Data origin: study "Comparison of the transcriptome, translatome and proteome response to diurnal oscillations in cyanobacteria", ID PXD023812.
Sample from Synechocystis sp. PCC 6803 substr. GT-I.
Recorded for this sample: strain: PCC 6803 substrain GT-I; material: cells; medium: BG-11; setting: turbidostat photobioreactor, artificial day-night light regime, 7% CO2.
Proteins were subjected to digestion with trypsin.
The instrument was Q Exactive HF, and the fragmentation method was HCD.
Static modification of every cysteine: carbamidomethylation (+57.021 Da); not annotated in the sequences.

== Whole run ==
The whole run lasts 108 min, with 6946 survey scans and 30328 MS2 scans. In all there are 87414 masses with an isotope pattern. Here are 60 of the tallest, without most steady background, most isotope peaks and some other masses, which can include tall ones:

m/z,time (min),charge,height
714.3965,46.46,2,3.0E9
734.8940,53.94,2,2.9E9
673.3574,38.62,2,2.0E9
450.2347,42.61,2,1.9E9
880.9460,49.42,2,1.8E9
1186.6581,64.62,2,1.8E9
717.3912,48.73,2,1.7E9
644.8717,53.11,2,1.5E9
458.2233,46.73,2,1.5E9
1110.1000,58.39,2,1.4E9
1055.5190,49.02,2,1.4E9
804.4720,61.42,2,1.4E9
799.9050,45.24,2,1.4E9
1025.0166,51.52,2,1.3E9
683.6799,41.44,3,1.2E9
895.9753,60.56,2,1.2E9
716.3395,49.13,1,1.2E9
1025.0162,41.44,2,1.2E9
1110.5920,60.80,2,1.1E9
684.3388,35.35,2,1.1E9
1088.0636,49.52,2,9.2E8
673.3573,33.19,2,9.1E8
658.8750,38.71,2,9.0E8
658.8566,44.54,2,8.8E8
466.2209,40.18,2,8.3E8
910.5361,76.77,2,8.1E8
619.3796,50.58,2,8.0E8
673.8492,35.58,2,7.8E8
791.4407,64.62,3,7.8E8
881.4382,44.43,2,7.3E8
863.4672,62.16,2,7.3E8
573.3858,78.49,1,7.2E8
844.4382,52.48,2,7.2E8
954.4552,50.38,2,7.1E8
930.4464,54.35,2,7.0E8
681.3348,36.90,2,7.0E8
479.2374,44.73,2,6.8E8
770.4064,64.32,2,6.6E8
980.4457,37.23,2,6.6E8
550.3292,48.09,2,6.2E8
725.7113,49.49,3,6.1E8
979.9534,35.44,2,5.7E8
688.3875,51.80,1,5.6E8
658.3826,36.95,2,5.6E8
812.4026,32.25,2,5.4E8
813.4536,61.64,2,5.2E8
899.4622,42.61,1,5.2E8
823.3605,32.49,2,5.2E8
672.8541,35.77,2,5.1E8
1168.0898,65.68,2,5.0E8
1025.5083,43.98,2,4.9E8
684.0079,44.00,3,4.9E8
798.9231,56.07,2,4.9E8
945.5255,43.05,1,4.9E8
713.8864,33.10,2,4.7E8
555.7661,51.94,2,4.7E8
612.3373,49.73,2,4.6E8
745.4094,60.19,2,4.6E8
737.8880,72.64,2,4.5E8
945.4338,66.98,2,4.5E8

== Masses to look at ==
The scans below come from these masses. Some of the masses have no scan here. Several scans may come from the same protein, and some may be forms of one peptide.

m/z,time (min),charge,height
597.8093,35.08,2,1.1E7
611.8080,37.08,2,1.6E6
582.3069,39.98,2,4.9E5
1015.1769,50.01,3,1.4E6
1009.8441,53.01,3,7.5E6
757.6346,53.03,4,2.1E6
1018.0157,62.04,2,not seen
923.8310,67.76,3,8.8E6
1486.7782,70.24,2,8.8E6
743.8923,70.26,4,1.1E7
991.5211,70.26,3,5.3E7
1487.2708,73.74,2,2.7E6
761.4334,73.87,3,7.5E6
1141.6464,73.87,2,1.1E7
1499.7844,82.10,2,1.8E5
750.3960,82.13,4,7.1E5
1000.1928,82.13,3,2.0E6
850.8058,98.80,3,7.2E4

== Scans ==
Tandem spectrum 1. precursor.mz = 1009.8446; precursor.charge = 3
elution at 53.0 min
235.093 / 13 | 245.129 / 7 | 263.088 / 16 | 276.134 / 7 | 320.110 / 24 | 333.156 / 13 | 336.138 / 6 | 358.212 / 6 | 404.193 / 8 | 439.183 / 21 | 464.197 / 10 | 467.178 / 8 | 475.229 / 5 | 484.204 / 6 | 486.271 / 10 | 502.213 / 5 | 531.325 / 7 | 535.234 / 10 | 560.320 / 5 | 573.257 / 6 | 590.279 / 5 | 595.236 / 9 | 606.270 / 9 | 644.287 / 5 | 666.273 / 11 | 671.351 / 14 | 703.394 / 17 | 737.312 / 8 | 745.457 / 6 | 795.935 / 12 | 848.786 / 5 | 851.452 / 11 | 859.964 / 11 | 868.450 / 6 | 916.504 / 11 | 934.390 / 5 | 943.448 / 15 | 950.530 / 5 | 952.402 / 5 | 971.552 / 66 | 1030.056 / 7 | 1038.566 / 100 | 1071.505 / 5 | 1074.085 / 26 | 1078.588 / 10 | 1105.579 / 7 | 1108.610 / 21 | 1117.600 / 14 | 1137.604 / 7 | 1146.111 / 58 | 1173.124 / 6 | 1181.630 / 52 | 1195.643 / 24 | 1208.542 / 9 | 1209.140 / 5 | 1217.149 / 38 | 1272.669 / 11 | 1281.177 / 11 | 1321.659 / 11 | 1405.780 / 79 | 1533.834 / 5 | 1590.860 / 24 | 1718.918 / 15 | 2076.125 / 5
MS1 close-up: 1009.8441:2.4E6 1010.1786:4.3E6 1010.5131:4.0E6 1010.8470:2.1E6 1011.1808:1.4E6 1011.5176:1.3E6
Peptide matches:
1) MMGFQAAGSAPFIQGQPISHPETLATAIR 0.99
Peak assignments:
1038.57	y19^2
1405.78	y13
971.55	y9
1146.11	y22^2
1181.63	y23^2
1217.15	y24^2
1074.09	y20^2
320.11	b3
1195.64	y11
1590.86	y15
1108.61	y10
439.18	a4
703.39	y13^2
263.09	b2
1718.92	y16
1117.60	y21^2
671.35	PFIQGQ internal
235.09	a2
333.16	GFQ internal
795.94	y15^2
916.50	y17^2
859.96	y16^2
666.27	b6
851.45	y16-17^2
1281.18	y25^2
1272.67	y25-17^2
464.20	MGFQ internal
486.27	PFIQ internal
595.24	b5
467.18	b4
404.19	GFQA internal
737.31	b7
1030.06	y19-17^2
531.33	y5
1137.60	y22-17^2
245.13	PF internal
276.13	FQ internal
358.21	PFI internal
745.46	y7
1173.12	y23-17^2
336.14	MGF internal
934.39	b10-18
952.40	b10
2076.13	y19
1533.83	y14

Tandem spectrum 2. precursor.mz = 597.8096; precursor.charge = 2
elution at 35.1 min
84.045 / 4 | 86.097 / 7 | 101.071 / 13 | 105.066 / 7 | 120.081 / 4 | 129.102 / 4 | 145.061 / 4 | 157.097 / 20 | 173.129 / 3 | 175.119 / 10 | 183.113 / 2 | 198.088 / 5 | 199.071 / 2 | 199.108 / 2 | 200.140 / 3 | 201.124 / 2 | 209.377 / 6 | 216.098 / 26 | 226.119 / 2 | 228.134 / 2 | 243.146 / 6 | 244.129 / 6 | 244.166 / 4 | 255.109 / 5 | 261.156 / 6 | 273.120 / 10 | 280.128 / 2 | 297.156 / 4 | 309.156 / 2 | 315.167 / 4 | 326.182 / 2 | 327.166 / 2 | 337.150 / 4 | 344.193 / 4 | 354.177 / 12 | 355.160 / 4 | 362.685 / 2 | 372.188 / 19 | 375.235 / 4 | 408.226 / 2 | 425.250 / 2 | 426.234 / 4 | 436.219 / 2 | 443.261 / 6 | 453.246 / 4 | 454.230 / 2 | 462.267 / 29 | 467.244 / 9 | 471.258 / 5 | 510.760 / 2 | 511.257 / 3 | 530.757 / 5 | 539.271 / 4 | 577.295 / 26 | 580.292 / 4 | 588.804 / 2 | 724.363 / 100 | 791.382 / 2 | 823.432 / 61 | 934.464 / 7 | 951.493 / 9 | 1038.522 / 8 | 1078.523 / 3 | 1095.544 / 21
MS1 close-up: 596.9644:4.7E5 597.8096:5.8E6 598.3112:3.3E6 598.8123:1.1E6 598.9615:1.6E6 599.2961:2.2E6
Peptide matches:
1) VGSQVFDSSLR 0.99
Peak assignments:
724.36	y6
823.43	y7
462.27	y4
577.30	y5
216.10	SQ internal
1095.54	y10
157.10	b2
372.19	b4
101.07	immonium Q
354.18	b4-18
273.12	GSQ internal
175.12	y1
467.24	y8-18^2
951.49	y8
1038.52	y9
934.46	y8-17
86.10	immonium L/I
443.26	a5
244.13	b3
471.26	b5
255.11	GSQ-18 internal
198.09	SQ-18 internal
315.17	SQV internal
453.25	b5-18
84.05	immonium Q-17
129.10	a2
344.19	a4
120.08	immonium F
375.24	y3
539.27	y10-18^2
355.16	b4-17
297.16	SQV-18 internal
145.06	GS internal
1078.52	y10-17
173.13	SL-28 internal
511.26	y9-17^2
200.14	QV-28 internal
588.80	p-18^2
228.13	QV internal
226.12	b3-18
201.12	SL internal
362.69	y6^2
510.76	y9-18^2
454.23	b5-17
183.11	SL-18 internal

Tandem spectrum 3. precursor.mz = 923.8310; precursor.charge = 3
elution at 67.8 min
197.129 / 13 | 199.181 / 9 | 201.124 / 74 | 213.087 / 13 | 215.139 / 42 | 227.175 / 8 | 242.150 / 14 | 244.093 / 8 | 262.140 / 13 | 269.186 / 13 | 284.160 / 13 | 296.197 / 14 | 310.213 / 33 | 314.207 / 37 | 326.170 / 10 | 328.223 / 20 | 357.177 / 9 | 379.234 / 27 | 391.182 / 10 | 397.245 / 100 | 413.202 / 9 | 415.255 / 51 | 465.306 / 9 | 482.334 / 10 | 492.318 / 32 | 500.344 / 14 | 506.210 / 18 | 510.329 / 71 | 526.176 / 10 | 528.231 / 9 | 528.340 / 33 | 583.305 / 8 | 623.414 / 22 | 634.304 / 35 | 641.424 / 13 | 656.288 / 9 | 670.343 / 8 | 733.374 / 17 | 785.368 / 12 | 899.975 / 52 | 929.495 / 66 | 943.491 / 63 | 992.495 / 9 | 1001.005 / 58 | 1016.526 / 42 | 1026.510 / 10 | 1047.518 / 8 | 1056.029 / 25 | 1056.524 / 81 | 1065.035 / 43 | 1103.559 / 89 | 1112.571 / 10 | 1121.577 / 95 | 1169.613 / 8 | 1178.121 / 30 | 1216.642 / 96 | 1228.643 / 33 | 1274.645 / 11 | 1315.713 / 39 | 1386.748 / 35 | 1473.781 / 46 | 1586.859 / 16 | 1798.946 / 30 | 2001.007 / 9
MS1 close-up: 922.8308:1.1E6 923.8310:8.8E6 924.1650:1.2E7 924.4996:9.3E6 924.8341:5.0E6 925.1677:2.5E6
Peptide matches:
1) SLLTLLQDSPDLSAVLSSPVVKDEDK 0.99
Peak assignments:
397.25	b4-18
1216.64	y11
1121.58	y21^2
1103.56	y10
1056.52	y20-17^2
201.12	b2
510.33	b5-18
929.50	y8
943.49	y18^2
1001.01	y19^2
899.98	y17^2
415.26	b4
1473.78	y14
1065.04	y20^2
1016.53	y9
215.14	LT internal
1315.71	y12
314.21	b3
1386.75	y13
634.30	y5
528.34	b5
1228.64	y23^2
310.21	LLT-18 internal
1798.95	y17
1178.12	y22^2
1056.03	y20-18^2
623.41	b6-18
328.22	LLT internal
506.21	y4
733.37	y6
1586.86	y15
242.15	LQ internal
500.34	a5
296.20	b3-18
641.42	b6
284.16	SPV internal
213.09	PD internal
262.14	y2
197.13	PV internal
1112.57	y21-18^2
391.18	y3
326.17	PDL internal
992.50	y19-17^2
199.18	LL-28 internal
413.20	SPDL internal
2001.01	y19
357.18	LQD internal
244.09	QD internal
1169.61	y22-17^2
227.18	LL internal
583.31	PDLSAV internal

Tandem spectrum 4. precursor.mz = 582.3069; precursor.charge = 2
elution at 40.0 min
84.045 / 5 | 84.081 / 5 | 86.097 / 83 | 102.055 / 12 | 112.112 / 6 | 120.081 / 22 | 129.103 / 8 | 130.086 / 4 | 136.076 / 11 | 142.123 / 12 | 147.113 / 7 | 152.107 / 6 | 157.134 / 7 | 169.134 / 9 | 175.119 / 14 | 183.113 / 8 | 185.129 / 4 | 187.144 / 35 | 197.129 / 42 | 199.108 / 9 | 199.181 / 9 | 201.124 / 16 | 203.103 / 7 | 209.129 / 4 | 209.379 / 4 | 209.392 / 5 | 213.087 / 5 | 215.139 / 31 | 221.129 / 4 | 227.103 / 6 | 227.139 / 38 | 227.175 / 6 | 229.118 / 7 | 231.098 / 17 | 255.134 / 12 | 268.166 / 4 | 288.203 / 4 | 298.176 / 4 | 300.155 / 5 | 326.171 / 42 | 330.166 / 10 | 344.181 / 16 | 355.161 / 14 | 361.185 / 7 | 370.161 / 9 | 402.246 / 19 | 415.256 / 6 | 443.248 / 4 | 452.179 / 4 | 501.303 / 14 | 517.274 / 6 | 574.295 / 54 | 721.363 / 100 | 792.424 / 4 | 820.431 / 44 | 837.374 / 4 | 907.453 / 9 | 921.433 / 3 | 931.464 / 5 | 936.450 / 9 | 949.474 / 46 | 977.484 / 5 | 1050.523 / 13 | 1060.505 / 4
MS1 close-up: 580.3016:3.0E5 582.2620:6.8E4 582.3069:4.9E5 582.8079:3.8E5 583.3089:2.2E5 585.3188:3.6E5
Peptide matches:
1) LTEVFGDNLR 0.99
Peak assignments:
721.36	y6
86.10	immonium L/I
574.30	y5
949.47	y8
820.43	y7
197.13	b2-18
326.17	b3-18
187.14	a2
215.14	b2
120.08	immonium F
402.25	y3
231.10	TE internal
344.18	b3
201.12	EV-28 internal
175.12	y1
1050.52	y9
102.06	immonium E
330.17	TEV internal
229.12	EV internal
203.10	TE-28 internal
361.19	y6^2
517.27	y4
415.26	a4
84.05	immonium E-18
213.09	TE-18 internal
931.46	y8-18
443.25	b4
288.20	y2

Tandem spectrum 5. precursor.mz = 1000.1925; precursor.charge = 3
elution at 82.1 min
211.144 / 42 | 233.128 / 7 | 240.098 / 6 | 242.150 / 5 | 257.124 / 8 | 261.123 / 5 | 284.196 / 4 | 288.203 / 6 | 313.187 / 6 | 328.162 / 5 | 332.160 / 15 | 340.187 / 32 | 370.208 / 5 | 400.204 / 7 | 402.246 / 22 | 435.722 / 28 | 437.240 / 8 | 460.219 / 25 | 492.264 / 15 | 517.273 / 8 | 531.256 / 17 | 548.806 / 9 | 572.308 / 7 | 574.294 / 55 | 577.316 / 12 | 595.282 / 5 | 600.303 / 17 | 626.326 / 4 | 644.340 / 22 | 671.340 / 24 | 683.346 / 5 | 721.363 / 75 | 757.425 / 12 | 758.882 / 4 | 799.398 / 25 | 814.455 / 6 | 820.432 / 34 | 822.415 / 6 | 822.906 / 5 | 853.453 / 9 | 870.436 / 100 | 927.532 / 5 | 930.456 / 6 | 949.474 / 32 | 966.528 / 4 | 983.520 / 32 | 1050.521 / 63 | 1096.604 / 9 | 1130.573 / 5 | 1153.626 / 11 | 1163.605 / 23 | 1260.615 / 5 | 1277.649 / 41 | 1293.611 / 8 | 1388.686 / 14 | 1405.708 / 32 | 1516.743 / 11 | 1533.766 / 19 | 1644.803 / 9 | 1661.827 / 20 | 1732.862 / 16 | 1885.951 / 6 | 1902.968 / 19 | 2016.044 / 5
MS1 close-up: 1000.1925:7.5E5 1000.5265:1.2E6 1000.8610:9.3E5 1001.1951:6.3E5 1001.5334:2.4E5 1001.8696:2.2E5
Against scan 4, this peptide measures about 1834.96 Da heavier. The peaks in common include scan 4's y2, y3, y4, y5, y6, y7, y8 and y9.
Peptide matches:
1) (+26.02)-IAEPYAQALIGLAQQQNLTEVFGDNLR 0.85
2) something else 0.15
Peak assignments:
870.44	b8
721.36	y6
1050.52	y9
574.29	y5
211.14	b2
1277.65	y11
820.43	y7
983.52	b9
340.19	b3
949.47	y8
1405.71	y12
460.22	PYAQ internal
799.40	b7
671.34	b6
1163.61	y10
644.34	PYAQAL internal
402.25	y3
1661.83	y14
1902.97	y17
1533.77	y13
600.30	b5
531.26	PYAQA internal
1732.86	y15
332.16	PYA internal
1388.69	y12-17
1516.74	y13-17
1153.63	b11
1096.60	b10
1644.80	y14-17
257.12	QQ internal
437.24	b4
517.27	y4
572.31	a5
233.13	PY-28 internal
822.42	y14-18^2
288.20	y2
1885.95	y17-17
313.19	QAL internal
261.12	PY internal
1260.62	y11-17
242.15	GLA internal
822.91	y14-17^2
328.16	AQQ internal
2016.04	y18
370.21	GLAQ internal
284.20	LIG internal

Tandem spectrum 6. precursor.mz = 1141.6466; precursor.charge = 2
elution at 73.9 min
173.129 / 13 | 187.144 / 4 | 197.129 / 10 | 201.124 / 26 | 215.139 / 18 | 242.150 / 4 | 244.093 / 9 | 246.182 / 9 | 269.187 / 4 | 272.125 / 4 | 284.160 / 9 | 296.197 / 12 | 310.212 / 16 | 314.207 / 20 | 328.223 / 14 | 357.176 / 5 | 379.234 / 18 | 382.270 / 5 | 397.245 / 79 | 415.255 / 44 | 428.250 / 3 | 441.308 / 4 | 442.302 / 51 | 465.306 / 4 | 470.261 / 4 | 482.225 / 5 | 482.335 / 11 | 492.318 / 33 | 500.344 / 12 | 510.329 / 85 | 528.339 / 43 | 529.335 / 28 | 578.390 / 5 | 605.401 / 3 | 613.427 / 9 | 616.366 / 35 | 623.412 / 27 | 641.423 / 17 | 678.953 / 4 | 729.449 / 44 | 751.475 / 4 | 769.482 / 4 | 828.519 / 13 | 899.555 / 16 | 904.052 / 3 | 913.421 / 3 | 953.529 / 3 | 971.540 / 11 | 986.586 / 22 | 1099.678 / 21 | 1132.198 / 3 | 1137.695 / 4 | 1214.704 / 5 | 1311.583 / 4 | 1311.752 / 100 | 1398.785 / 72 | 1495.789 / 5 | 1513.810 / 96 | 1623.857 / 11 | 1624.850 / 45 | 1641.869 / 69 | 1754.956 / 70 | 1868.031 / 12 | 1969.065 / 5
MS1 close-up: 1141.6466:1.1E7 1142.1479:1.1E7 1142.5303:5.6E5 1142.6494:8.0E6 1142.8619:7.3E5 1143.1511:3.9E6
Against scan 3, this peptide measures about 487.19 Da lighter. Recurring here: scan 3's b2, b3, b4, b5 and b6. Shifted by that mass: that scan's y6 to 246.18 (y2 here), y8 to 442.30 (y4 here), y9 to 529.34 (y5 here), y10 to 616.37 (y6 here), y11 to 729.45 (y7 here).
Peptide matches:
1) SLLTLLQDSPDLSAVLSSPVVK 0.99
Peak assignments:
1311.75	y13
1513.81	y15
510.33	b5-18
397.25	b4-18
1398.79	y14
1754.96	y17
1641.87	y16
442.30	y4
1624.85	y16-17
415.26	b4
729.45	y7
528.34	b5
616.37	y6
529.34	y5
623.41	b6-18
201.12	b2
986.59	y10
1099.68	y11
314.21	b3
215.14	LT internal
641.42	b6
899.56	y9
328.22	y3-17
173.13	a2
828.52	y8
1868.03	y18
500.34	a5
296.20	b3-18
1623.86	y16-18
971.54	b9
197.13	PV internal
246.18	y2
244.09	QD internal
284.16	SPV internal
613.43	a6
357.18	LQD internal
1214.70	y12
1495.79	y15-18
769.48	b7
441.31	LLTL internal
751.48	b7-18
242.15	LQ internal
470.26	LLQD internal
272.13	SSP internal
187.14	LT-28 internal
953.53	b9-18

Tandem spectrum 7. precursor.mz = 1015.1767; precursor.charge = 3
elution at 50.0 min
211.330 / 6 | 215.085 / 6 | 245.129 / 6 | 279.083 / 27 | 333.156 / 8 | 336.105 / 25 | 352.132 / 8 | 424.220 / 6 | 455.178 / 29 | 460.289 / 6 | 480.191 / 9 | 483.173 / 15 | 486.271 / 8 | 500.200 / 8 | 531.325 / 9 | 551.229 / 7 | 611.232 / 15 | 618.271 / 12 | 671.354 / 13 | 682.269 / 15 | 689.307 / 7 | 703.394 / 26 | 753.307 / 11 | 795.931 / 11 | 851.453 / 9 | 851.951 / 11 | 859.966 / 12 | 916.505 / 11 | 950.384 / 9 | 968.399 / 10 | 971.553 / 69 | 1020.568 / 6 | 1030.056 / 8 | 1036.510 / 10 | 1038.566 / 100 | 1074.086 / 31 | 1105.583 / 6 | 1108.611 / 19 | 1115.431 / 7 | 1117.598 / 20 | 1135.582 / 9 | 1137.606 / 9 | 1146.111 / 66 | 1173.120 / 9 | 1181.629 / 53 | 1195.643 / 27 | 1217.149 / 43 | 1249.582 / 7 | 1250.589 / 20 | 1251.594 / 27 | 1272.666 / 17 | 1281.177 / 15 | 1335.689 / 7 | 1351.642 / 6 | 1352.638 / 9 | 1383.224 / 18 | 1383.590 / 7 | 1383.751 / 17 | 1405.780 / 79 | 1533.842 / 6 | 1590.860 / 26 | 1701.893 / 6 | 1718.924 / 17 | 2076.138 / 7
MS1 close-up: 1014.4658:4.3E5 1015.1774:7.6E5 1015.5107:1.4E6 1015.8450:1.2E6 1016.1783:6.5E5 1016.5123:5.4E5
Compared with scan 1, this peptide measures about 16.00 Da heavier. Shared peaks include that scan's y19, y19^2, y20^2, y21^2, y22^2, y23^2, y24^2 and y25^2. Moved by the same mass: scan 1's b2 to 279.08, b3 to 336.11, b4 to 483.17, b5 to 611.23, b6 to 682.27.
Peptide matches:
1) MM(+15.99)GFQAAGSAPFIQGQPISHPETLATAIR 0.50
2) M(+15.99)MGFQAAGSAPFIQGQPISHPETLATAIR 0.45
Too few site-determining ions to place the modification firmly.
Peak assignments, assuming the first:
1038.57	y19^2
1405.78	y13
971.55	y9
1146.11	y22^2
1181.63	y23^2
1217.15	y24^2
1074.09	y20^2
455.18	a4
279.08	b2
1195.64	y11
1590.86	y15
703.39	y13^2
336.11	b3
1117.60	y21^2
1108.61	y10
1383.22	y27^2
1718.92	y16
1272.67	y25-17^2
682.27	b6
483.17	b4
1281.18	y25^2
611.23	b5
671.35	PFIQGQ internal
618.27	b6-64
859.97	y16^2
795.93	y15^2
916.51	y17^2
753.31	b7
851.95	y16-17^2 M+1
968.40	b10
851.45	y16-17^2
1173.12	y23-17^2
480.19	M(+15.99)GFQ internal
1137.61	y22-17^2
950.38	b10-18
531.33	y5
1030.06	y19-17^2
486.27	PFIQ internal
333.16	GFQ internal
352.13	M(+15.99)GF internal
689.31	b7-64
2076.14	y19
1533.84	y14
1701.89	y16-17
245.13	PF internal
215.09	b2-64
460.29	y4

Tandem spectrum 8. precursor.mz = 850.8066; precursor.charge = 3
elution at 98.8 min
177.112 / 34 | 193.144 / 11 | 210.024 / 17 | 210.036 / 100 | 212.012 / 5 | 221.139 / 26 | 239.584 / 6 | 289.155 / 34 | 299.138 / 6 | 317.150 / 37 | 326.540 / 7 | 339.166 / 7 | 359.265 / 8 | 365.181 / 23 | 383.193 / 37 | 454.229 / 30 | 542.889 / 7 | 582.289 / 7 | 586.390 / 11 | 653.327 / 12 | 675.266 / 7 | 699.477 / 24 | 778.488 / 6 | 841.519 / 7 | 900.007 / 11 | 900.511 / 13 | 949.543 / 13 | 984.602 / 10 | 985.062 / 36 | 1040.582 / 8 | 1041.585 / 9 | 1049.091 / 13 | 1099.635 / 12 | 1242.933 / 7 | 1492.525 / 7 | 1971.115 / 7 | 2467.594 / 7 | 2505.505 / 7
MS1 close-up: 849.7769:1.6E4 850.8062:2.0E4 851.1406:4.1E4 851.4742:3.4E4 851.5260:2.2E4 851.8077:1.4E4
Peptide matches:
1) (-17.03)-QLTGAQAVELETKVDGDILGGIVIK 0.90
Peak assignments:
383.19	b4
985.06	y19^2
454.23	b5
699.48	y7
365.18	b4-18
949.54	y18^2
900.51	y17^2 M+1
1049.09	y20^2
653.33	b7
1099.64	y11
900.01	y17^2
586.39	y6
984.60	y10
1040.58	y20-17^2
359.27	y3
582.29	b6

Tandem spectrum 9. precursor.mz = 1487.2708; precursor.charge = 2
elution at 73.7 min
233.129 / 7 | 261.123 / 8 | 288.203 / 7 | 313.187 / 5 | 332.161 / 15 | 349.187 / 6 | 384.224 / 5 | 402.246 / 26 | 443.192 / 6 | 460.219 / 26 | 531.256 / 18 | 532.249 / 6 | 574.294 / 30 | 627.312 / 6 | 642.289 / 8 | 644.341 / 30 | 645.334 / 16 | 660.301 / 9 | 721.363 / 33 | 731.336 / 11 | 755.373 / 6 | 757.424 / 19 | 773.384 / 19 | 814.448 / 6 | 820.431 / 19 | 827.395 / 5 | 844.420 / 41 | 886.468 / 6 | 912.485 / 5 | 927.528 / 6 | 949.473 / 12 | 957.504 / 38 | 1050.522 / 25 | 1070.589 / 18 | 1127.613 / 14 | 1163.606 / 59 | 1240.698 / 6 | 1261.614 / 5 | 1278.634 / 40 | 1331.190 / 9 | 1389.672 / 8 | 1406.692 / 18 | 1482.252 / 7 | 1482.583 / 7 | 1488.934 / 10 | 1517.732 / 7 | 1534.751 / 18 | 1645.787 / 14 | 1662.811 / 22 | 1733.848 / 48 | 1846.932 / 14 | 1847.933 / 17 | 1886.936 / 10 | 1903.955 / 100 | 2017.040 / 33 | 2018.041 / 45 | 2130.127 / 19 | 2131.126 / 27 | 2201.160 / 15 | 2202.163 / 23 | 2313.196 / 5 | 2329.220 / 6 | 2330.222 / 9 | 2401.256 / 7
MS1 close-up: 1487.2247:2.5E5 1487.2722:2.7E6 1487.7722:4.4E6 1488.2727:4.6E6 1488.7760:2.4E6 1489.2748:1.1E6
Compared with scan 5, this peptide measures about 25.03 Da lighter. The peaks in common include that scan's y2, y3, y6, y7, y8, y9 and y10.
Peptide matches:
1) IAEPYAQALIGLAQQQN(+0.98)LTEVFGDNLR 0.99
Peak assignments:
1903.96	y17
1163.61	y10
1733.85	y15
2018.04	y18 M+1
844.42	b8
1278.63	y11
957.50	b9
2017.04	y18
721.36	y6
574.29	b5
644.34	PYAQAL internal
2131.13	y19 M+1
402.25	y3
460.22	PYAQ internal
1050.52	y9
2202.16	y20 M+1
1662.81	y14
2130.13	y19
820.43	y7
773.38	b7
1070.59	b10
531.26	PYAQA internal
1406.69	y12
1534.75	y13
1847.93	y16 M+1
2201.16	y20
332.16	PYA internal
1846.93	y16
1127.61	b11
1645.79	y14-17
949.47	y8
1886.94	y17-17
2330.22	y21 M+1
261.12	PY internal
1389.67	y12-17
1517.73	y13-17
233.13	PY-28 internal
288.20	y2
1240.70	b12
627.31	b6-18
755.37	b7-18
2329.22	y21
384.22	AQAL internal
827.40	b8-17
313.19	QAL internal
1261.61	y11-17

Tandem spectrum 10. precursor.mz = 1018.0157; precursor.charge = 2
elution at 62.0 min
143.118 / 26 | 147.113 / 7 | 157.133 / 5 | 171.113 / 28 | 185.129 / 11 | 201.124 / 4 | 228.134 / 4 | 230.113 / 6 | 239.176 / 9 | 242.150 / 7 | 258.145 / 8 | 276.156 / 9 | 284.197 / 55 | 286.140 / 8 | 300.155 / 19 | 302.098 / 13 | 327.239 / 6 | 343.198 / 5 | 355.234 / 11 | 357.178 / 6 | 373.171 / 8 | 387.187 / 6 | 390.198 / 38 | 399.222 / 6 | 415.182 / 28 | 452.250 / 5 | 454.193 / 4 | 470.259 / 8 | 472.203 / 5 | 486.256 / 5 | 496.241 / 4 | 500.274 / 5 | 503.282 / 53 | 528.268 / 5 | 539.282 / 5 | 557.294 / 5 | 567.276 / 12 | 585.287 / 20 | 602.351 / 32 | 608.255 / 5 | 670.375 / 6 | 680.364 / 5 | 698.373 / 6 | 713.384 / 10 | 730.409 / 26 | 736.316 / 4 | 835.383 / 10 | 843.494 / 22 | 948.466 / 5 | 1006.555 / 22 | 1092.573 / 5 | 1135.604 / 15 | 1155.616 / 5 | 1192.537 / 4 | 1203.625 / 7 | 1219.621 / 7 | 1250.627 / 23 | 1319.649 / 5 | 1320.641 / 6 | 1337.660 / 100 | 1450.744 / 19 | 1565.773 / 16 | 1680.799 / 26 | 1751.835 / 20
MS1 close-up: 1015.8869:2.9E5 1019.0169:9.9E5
Peptide matches:
1) GILADDISDEYLQVLNEK 0.99
Peak assignments:
1337.66	y11
284.20	b3
503.28	y4
390.20	y3
602.35	y5
415.18	LADD internal
171.11	b2
1680.80	y14
730.41	y6
143.12	a2
1250.63	y10
843.49	y7
1006.56	y8
1751.84	y15
585.29	b6
1450.74	y12
300.16	LAD internal
1565.77	y13
1135.60	y9
302.10	ADD internal
567.28	b6-18
355.23	b4
185.13	LA internal
713.38	y6-17
276.16	y2
470.26	b5
258.15	y2-18
373.17	y3-17
242.15	LQ internal
147.11	y1
698.37	b7
327.24	a4
1320.64	y11-17
357.18	LNE internal
670.38	a7
557.29	a6
1319.65	y11-18
157.13	LA-28 internal
452.25	b5-18
680.36	b7-18
486.26	y4-17
201.12	IS internal
228.13	QV internal
1192.54	b11

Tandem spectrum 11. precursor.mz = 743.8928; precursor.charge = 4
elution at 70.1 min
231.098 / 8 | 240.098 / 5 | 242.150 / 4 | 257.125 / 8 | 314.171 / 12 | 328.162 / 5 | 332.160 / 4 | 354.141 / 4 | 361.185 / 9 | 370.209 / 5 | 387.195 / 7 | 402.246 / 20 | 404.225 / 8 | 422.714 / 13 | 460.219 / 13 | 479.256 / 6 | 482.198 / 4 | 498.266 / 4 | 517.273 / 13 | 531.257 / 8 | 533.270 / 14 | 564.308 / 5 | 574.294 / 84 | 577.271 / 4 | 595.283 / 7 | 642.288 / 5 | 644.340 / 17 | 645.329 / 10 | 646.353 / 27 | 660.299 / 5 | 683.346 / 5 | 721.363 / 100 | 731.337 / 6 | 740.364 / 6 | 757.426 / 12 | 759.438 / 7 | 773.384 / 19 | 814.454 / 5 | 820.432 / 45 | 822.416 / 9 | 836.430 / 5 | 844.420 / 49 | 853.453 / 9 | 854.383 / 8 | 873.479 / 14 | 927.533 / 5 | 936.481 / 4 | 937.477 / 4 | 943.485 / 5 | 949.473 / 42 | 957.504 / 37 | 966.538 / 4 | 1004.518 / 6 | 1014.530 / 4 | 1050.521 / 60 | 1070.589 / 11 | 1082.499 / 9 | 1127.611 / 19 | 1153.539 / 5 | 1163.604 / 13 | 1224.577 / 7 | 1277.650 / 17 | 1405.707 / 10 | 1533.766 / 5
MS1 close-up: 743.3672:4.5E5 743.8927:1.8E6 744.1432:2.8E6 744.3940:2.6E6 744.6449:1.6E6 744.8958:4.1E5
Against scan 9, the neutral mass is about 0.98 Da lighter. Shared peaks include that scan's b10, b11, y3, y6, y7, y8, y9 and y10. Shifted by that mass: scan 9's y11 to 1277.65, y12 to 1405.71, y13 to 1533.77.
Peptide matches:
1) IAEPYAQALIGLAQQQNLTEVFGDNLR 0.99
Peak assignments:
721.36	y6
1050.52	y9
844.42	b8
820.43	y7
949.47	y8
957.50	b9
402.25	y3
1127.61	b11
773.38	b7
1277.65	y11
644.34	PYAQAL internal
460.22	PYAQ internal
517.27	y4
1163.60	y10
314.17	b3
1070.59	b10
1405.71	y12
645.33	b6
822.42	y14-18^2
361.19	y6^2
531.26	PYAQA internal
257.13	QQ internal
231.10	TE internal
1533.77	y13
328.16	AQQ internal
370.21	GLAQ internal
332.16	PYA internal
242.15	GLA internal

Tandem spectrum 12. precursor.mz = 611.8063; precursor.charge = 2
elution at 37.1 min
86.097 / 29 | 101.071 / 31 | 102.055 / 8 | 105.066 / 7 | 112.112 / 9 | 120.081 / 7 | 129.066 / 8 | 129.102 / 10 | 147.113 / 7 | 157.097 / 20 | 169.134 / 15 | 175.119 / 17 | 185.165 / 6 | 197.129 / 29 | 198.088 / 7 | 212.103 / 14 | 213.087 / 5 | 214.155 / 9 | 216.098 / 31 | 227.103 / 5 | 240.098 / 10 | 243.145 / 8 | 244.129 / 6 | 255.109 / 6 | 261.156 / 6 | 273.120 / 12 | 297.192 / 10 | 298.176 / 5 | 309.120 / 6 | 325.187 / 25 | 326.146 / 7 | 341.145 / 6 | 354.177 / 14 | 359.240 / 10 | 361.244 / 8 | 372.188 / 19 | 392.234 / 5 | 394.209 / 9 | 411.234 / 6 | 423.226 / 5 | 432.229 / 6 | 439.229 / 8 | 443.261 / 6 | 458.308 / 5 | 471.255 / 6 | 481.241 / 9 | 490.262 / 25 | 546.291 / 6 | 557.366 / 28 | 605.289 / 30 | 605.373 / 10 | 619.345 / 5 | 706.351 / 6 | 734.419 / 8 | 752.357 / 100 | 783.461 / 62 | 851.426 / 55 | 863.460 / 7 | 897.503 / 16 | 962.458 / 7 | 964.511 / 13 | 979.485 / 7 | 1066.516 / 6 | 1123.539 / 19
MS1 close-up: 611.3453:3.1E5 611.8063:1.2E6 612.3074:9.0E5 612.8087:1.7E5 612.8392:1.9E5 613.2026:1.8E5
Peptide matches:
1) VGSQVFDSS(+27.99)LR 0.45
2) VGSQVFDS(+27.99)SLR 0.45
Too few site-determining ions to place the modification firmly.
Peak assignments, assuming the first:
752.36	y6
851.43	y7
216.10	SQ internal
101.07	immonium Q
605.29	y5
86.10	immonium L/I
490.26	y4
157.10	b2
1123.54	y10
372.19	b4
175.12	y1
354.18	b4-18
273.12	GSQ internal
129.10	a2
481.24	y8-18^2
979.49	y8
120.08	immonium F
198.09	SQ-18 internal
962.46	y8-17
443.26	a5
255.11	GSQ-18 internal
1066.52	y9
471.26	b5
244.13	b3

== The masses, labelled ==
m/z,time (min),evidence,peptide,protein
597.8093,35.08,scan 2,VGSQVFDSSLR,atpH
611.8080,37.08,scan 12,VGSQVFDSS(+27.99)LR (site uncertain),atpH
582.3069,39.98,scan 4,LTEVFGDNLR,atpH
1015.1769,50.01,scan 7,MM(+15.99)GFQAAGSAPFIQGQPISHPETLATAIR (site uncertain),thrC
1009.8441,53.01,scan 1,MMGFQAAGSAPFIQGQPISHPETLATAIR,thrC
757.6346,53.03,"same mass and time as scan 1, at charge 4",MMGFQAAGSAPFIQGQPISHPETLATAIR,thrC
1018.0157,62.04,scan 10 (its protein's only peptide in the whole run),GILADDISDEYLQVLNEK,nhaS2 (rests on one peptide)
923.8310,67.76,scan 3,SLLTLLQDSPDLSAVLSSPVVKDEDK,atpH
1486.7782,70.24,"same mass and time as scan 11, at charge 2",IAEPYAQALIGLAQQQNLTEVFGDNLR,atpH
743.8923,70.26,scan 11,IAEPYAQALIGLAQQQNLTEVFGDNLR,atpH
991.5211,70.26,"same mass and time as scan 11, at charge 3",IAEPYAQALIGLAQQQNLTEVFGDNLR,atpH
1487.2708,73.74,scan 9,IAEPYAQALIGLAQQQN(+0.98)LTEVFGDNLR,atpH
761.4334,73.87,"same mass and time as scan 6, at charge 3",SLLTLLQDSPDLSAVLSSPVVK,atpH
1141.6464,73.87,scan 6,SLLTLLQDSPDLSAVLSSPVVK,atpH
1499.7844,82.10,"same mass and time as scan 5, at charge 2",(+26.02)-IAEPYAQALIGLAQQQNLTEVFGDNLR,atpH
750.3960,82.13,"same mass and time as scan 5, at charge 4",(+26.02)-IAEPYAQALIGLAQQQNLTEVFGDNLR,atpH
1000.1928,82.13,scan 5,(+26.02)-IAEPYAQALIGLAQQQNLTEVFGDNLR,atpH
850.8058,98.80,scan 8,(-17.03)-QLTGAQAVELETKVDGDILGGIVIK,atpH

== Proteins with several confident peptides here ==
- Scans 2, 3, 4, 5, 6, 8, 9, 11 and 12: 6 peptides of ATP synthase subunit delta (atpH, P27180). These scans cover residues 10-62 and 136-171 of its 185 residues.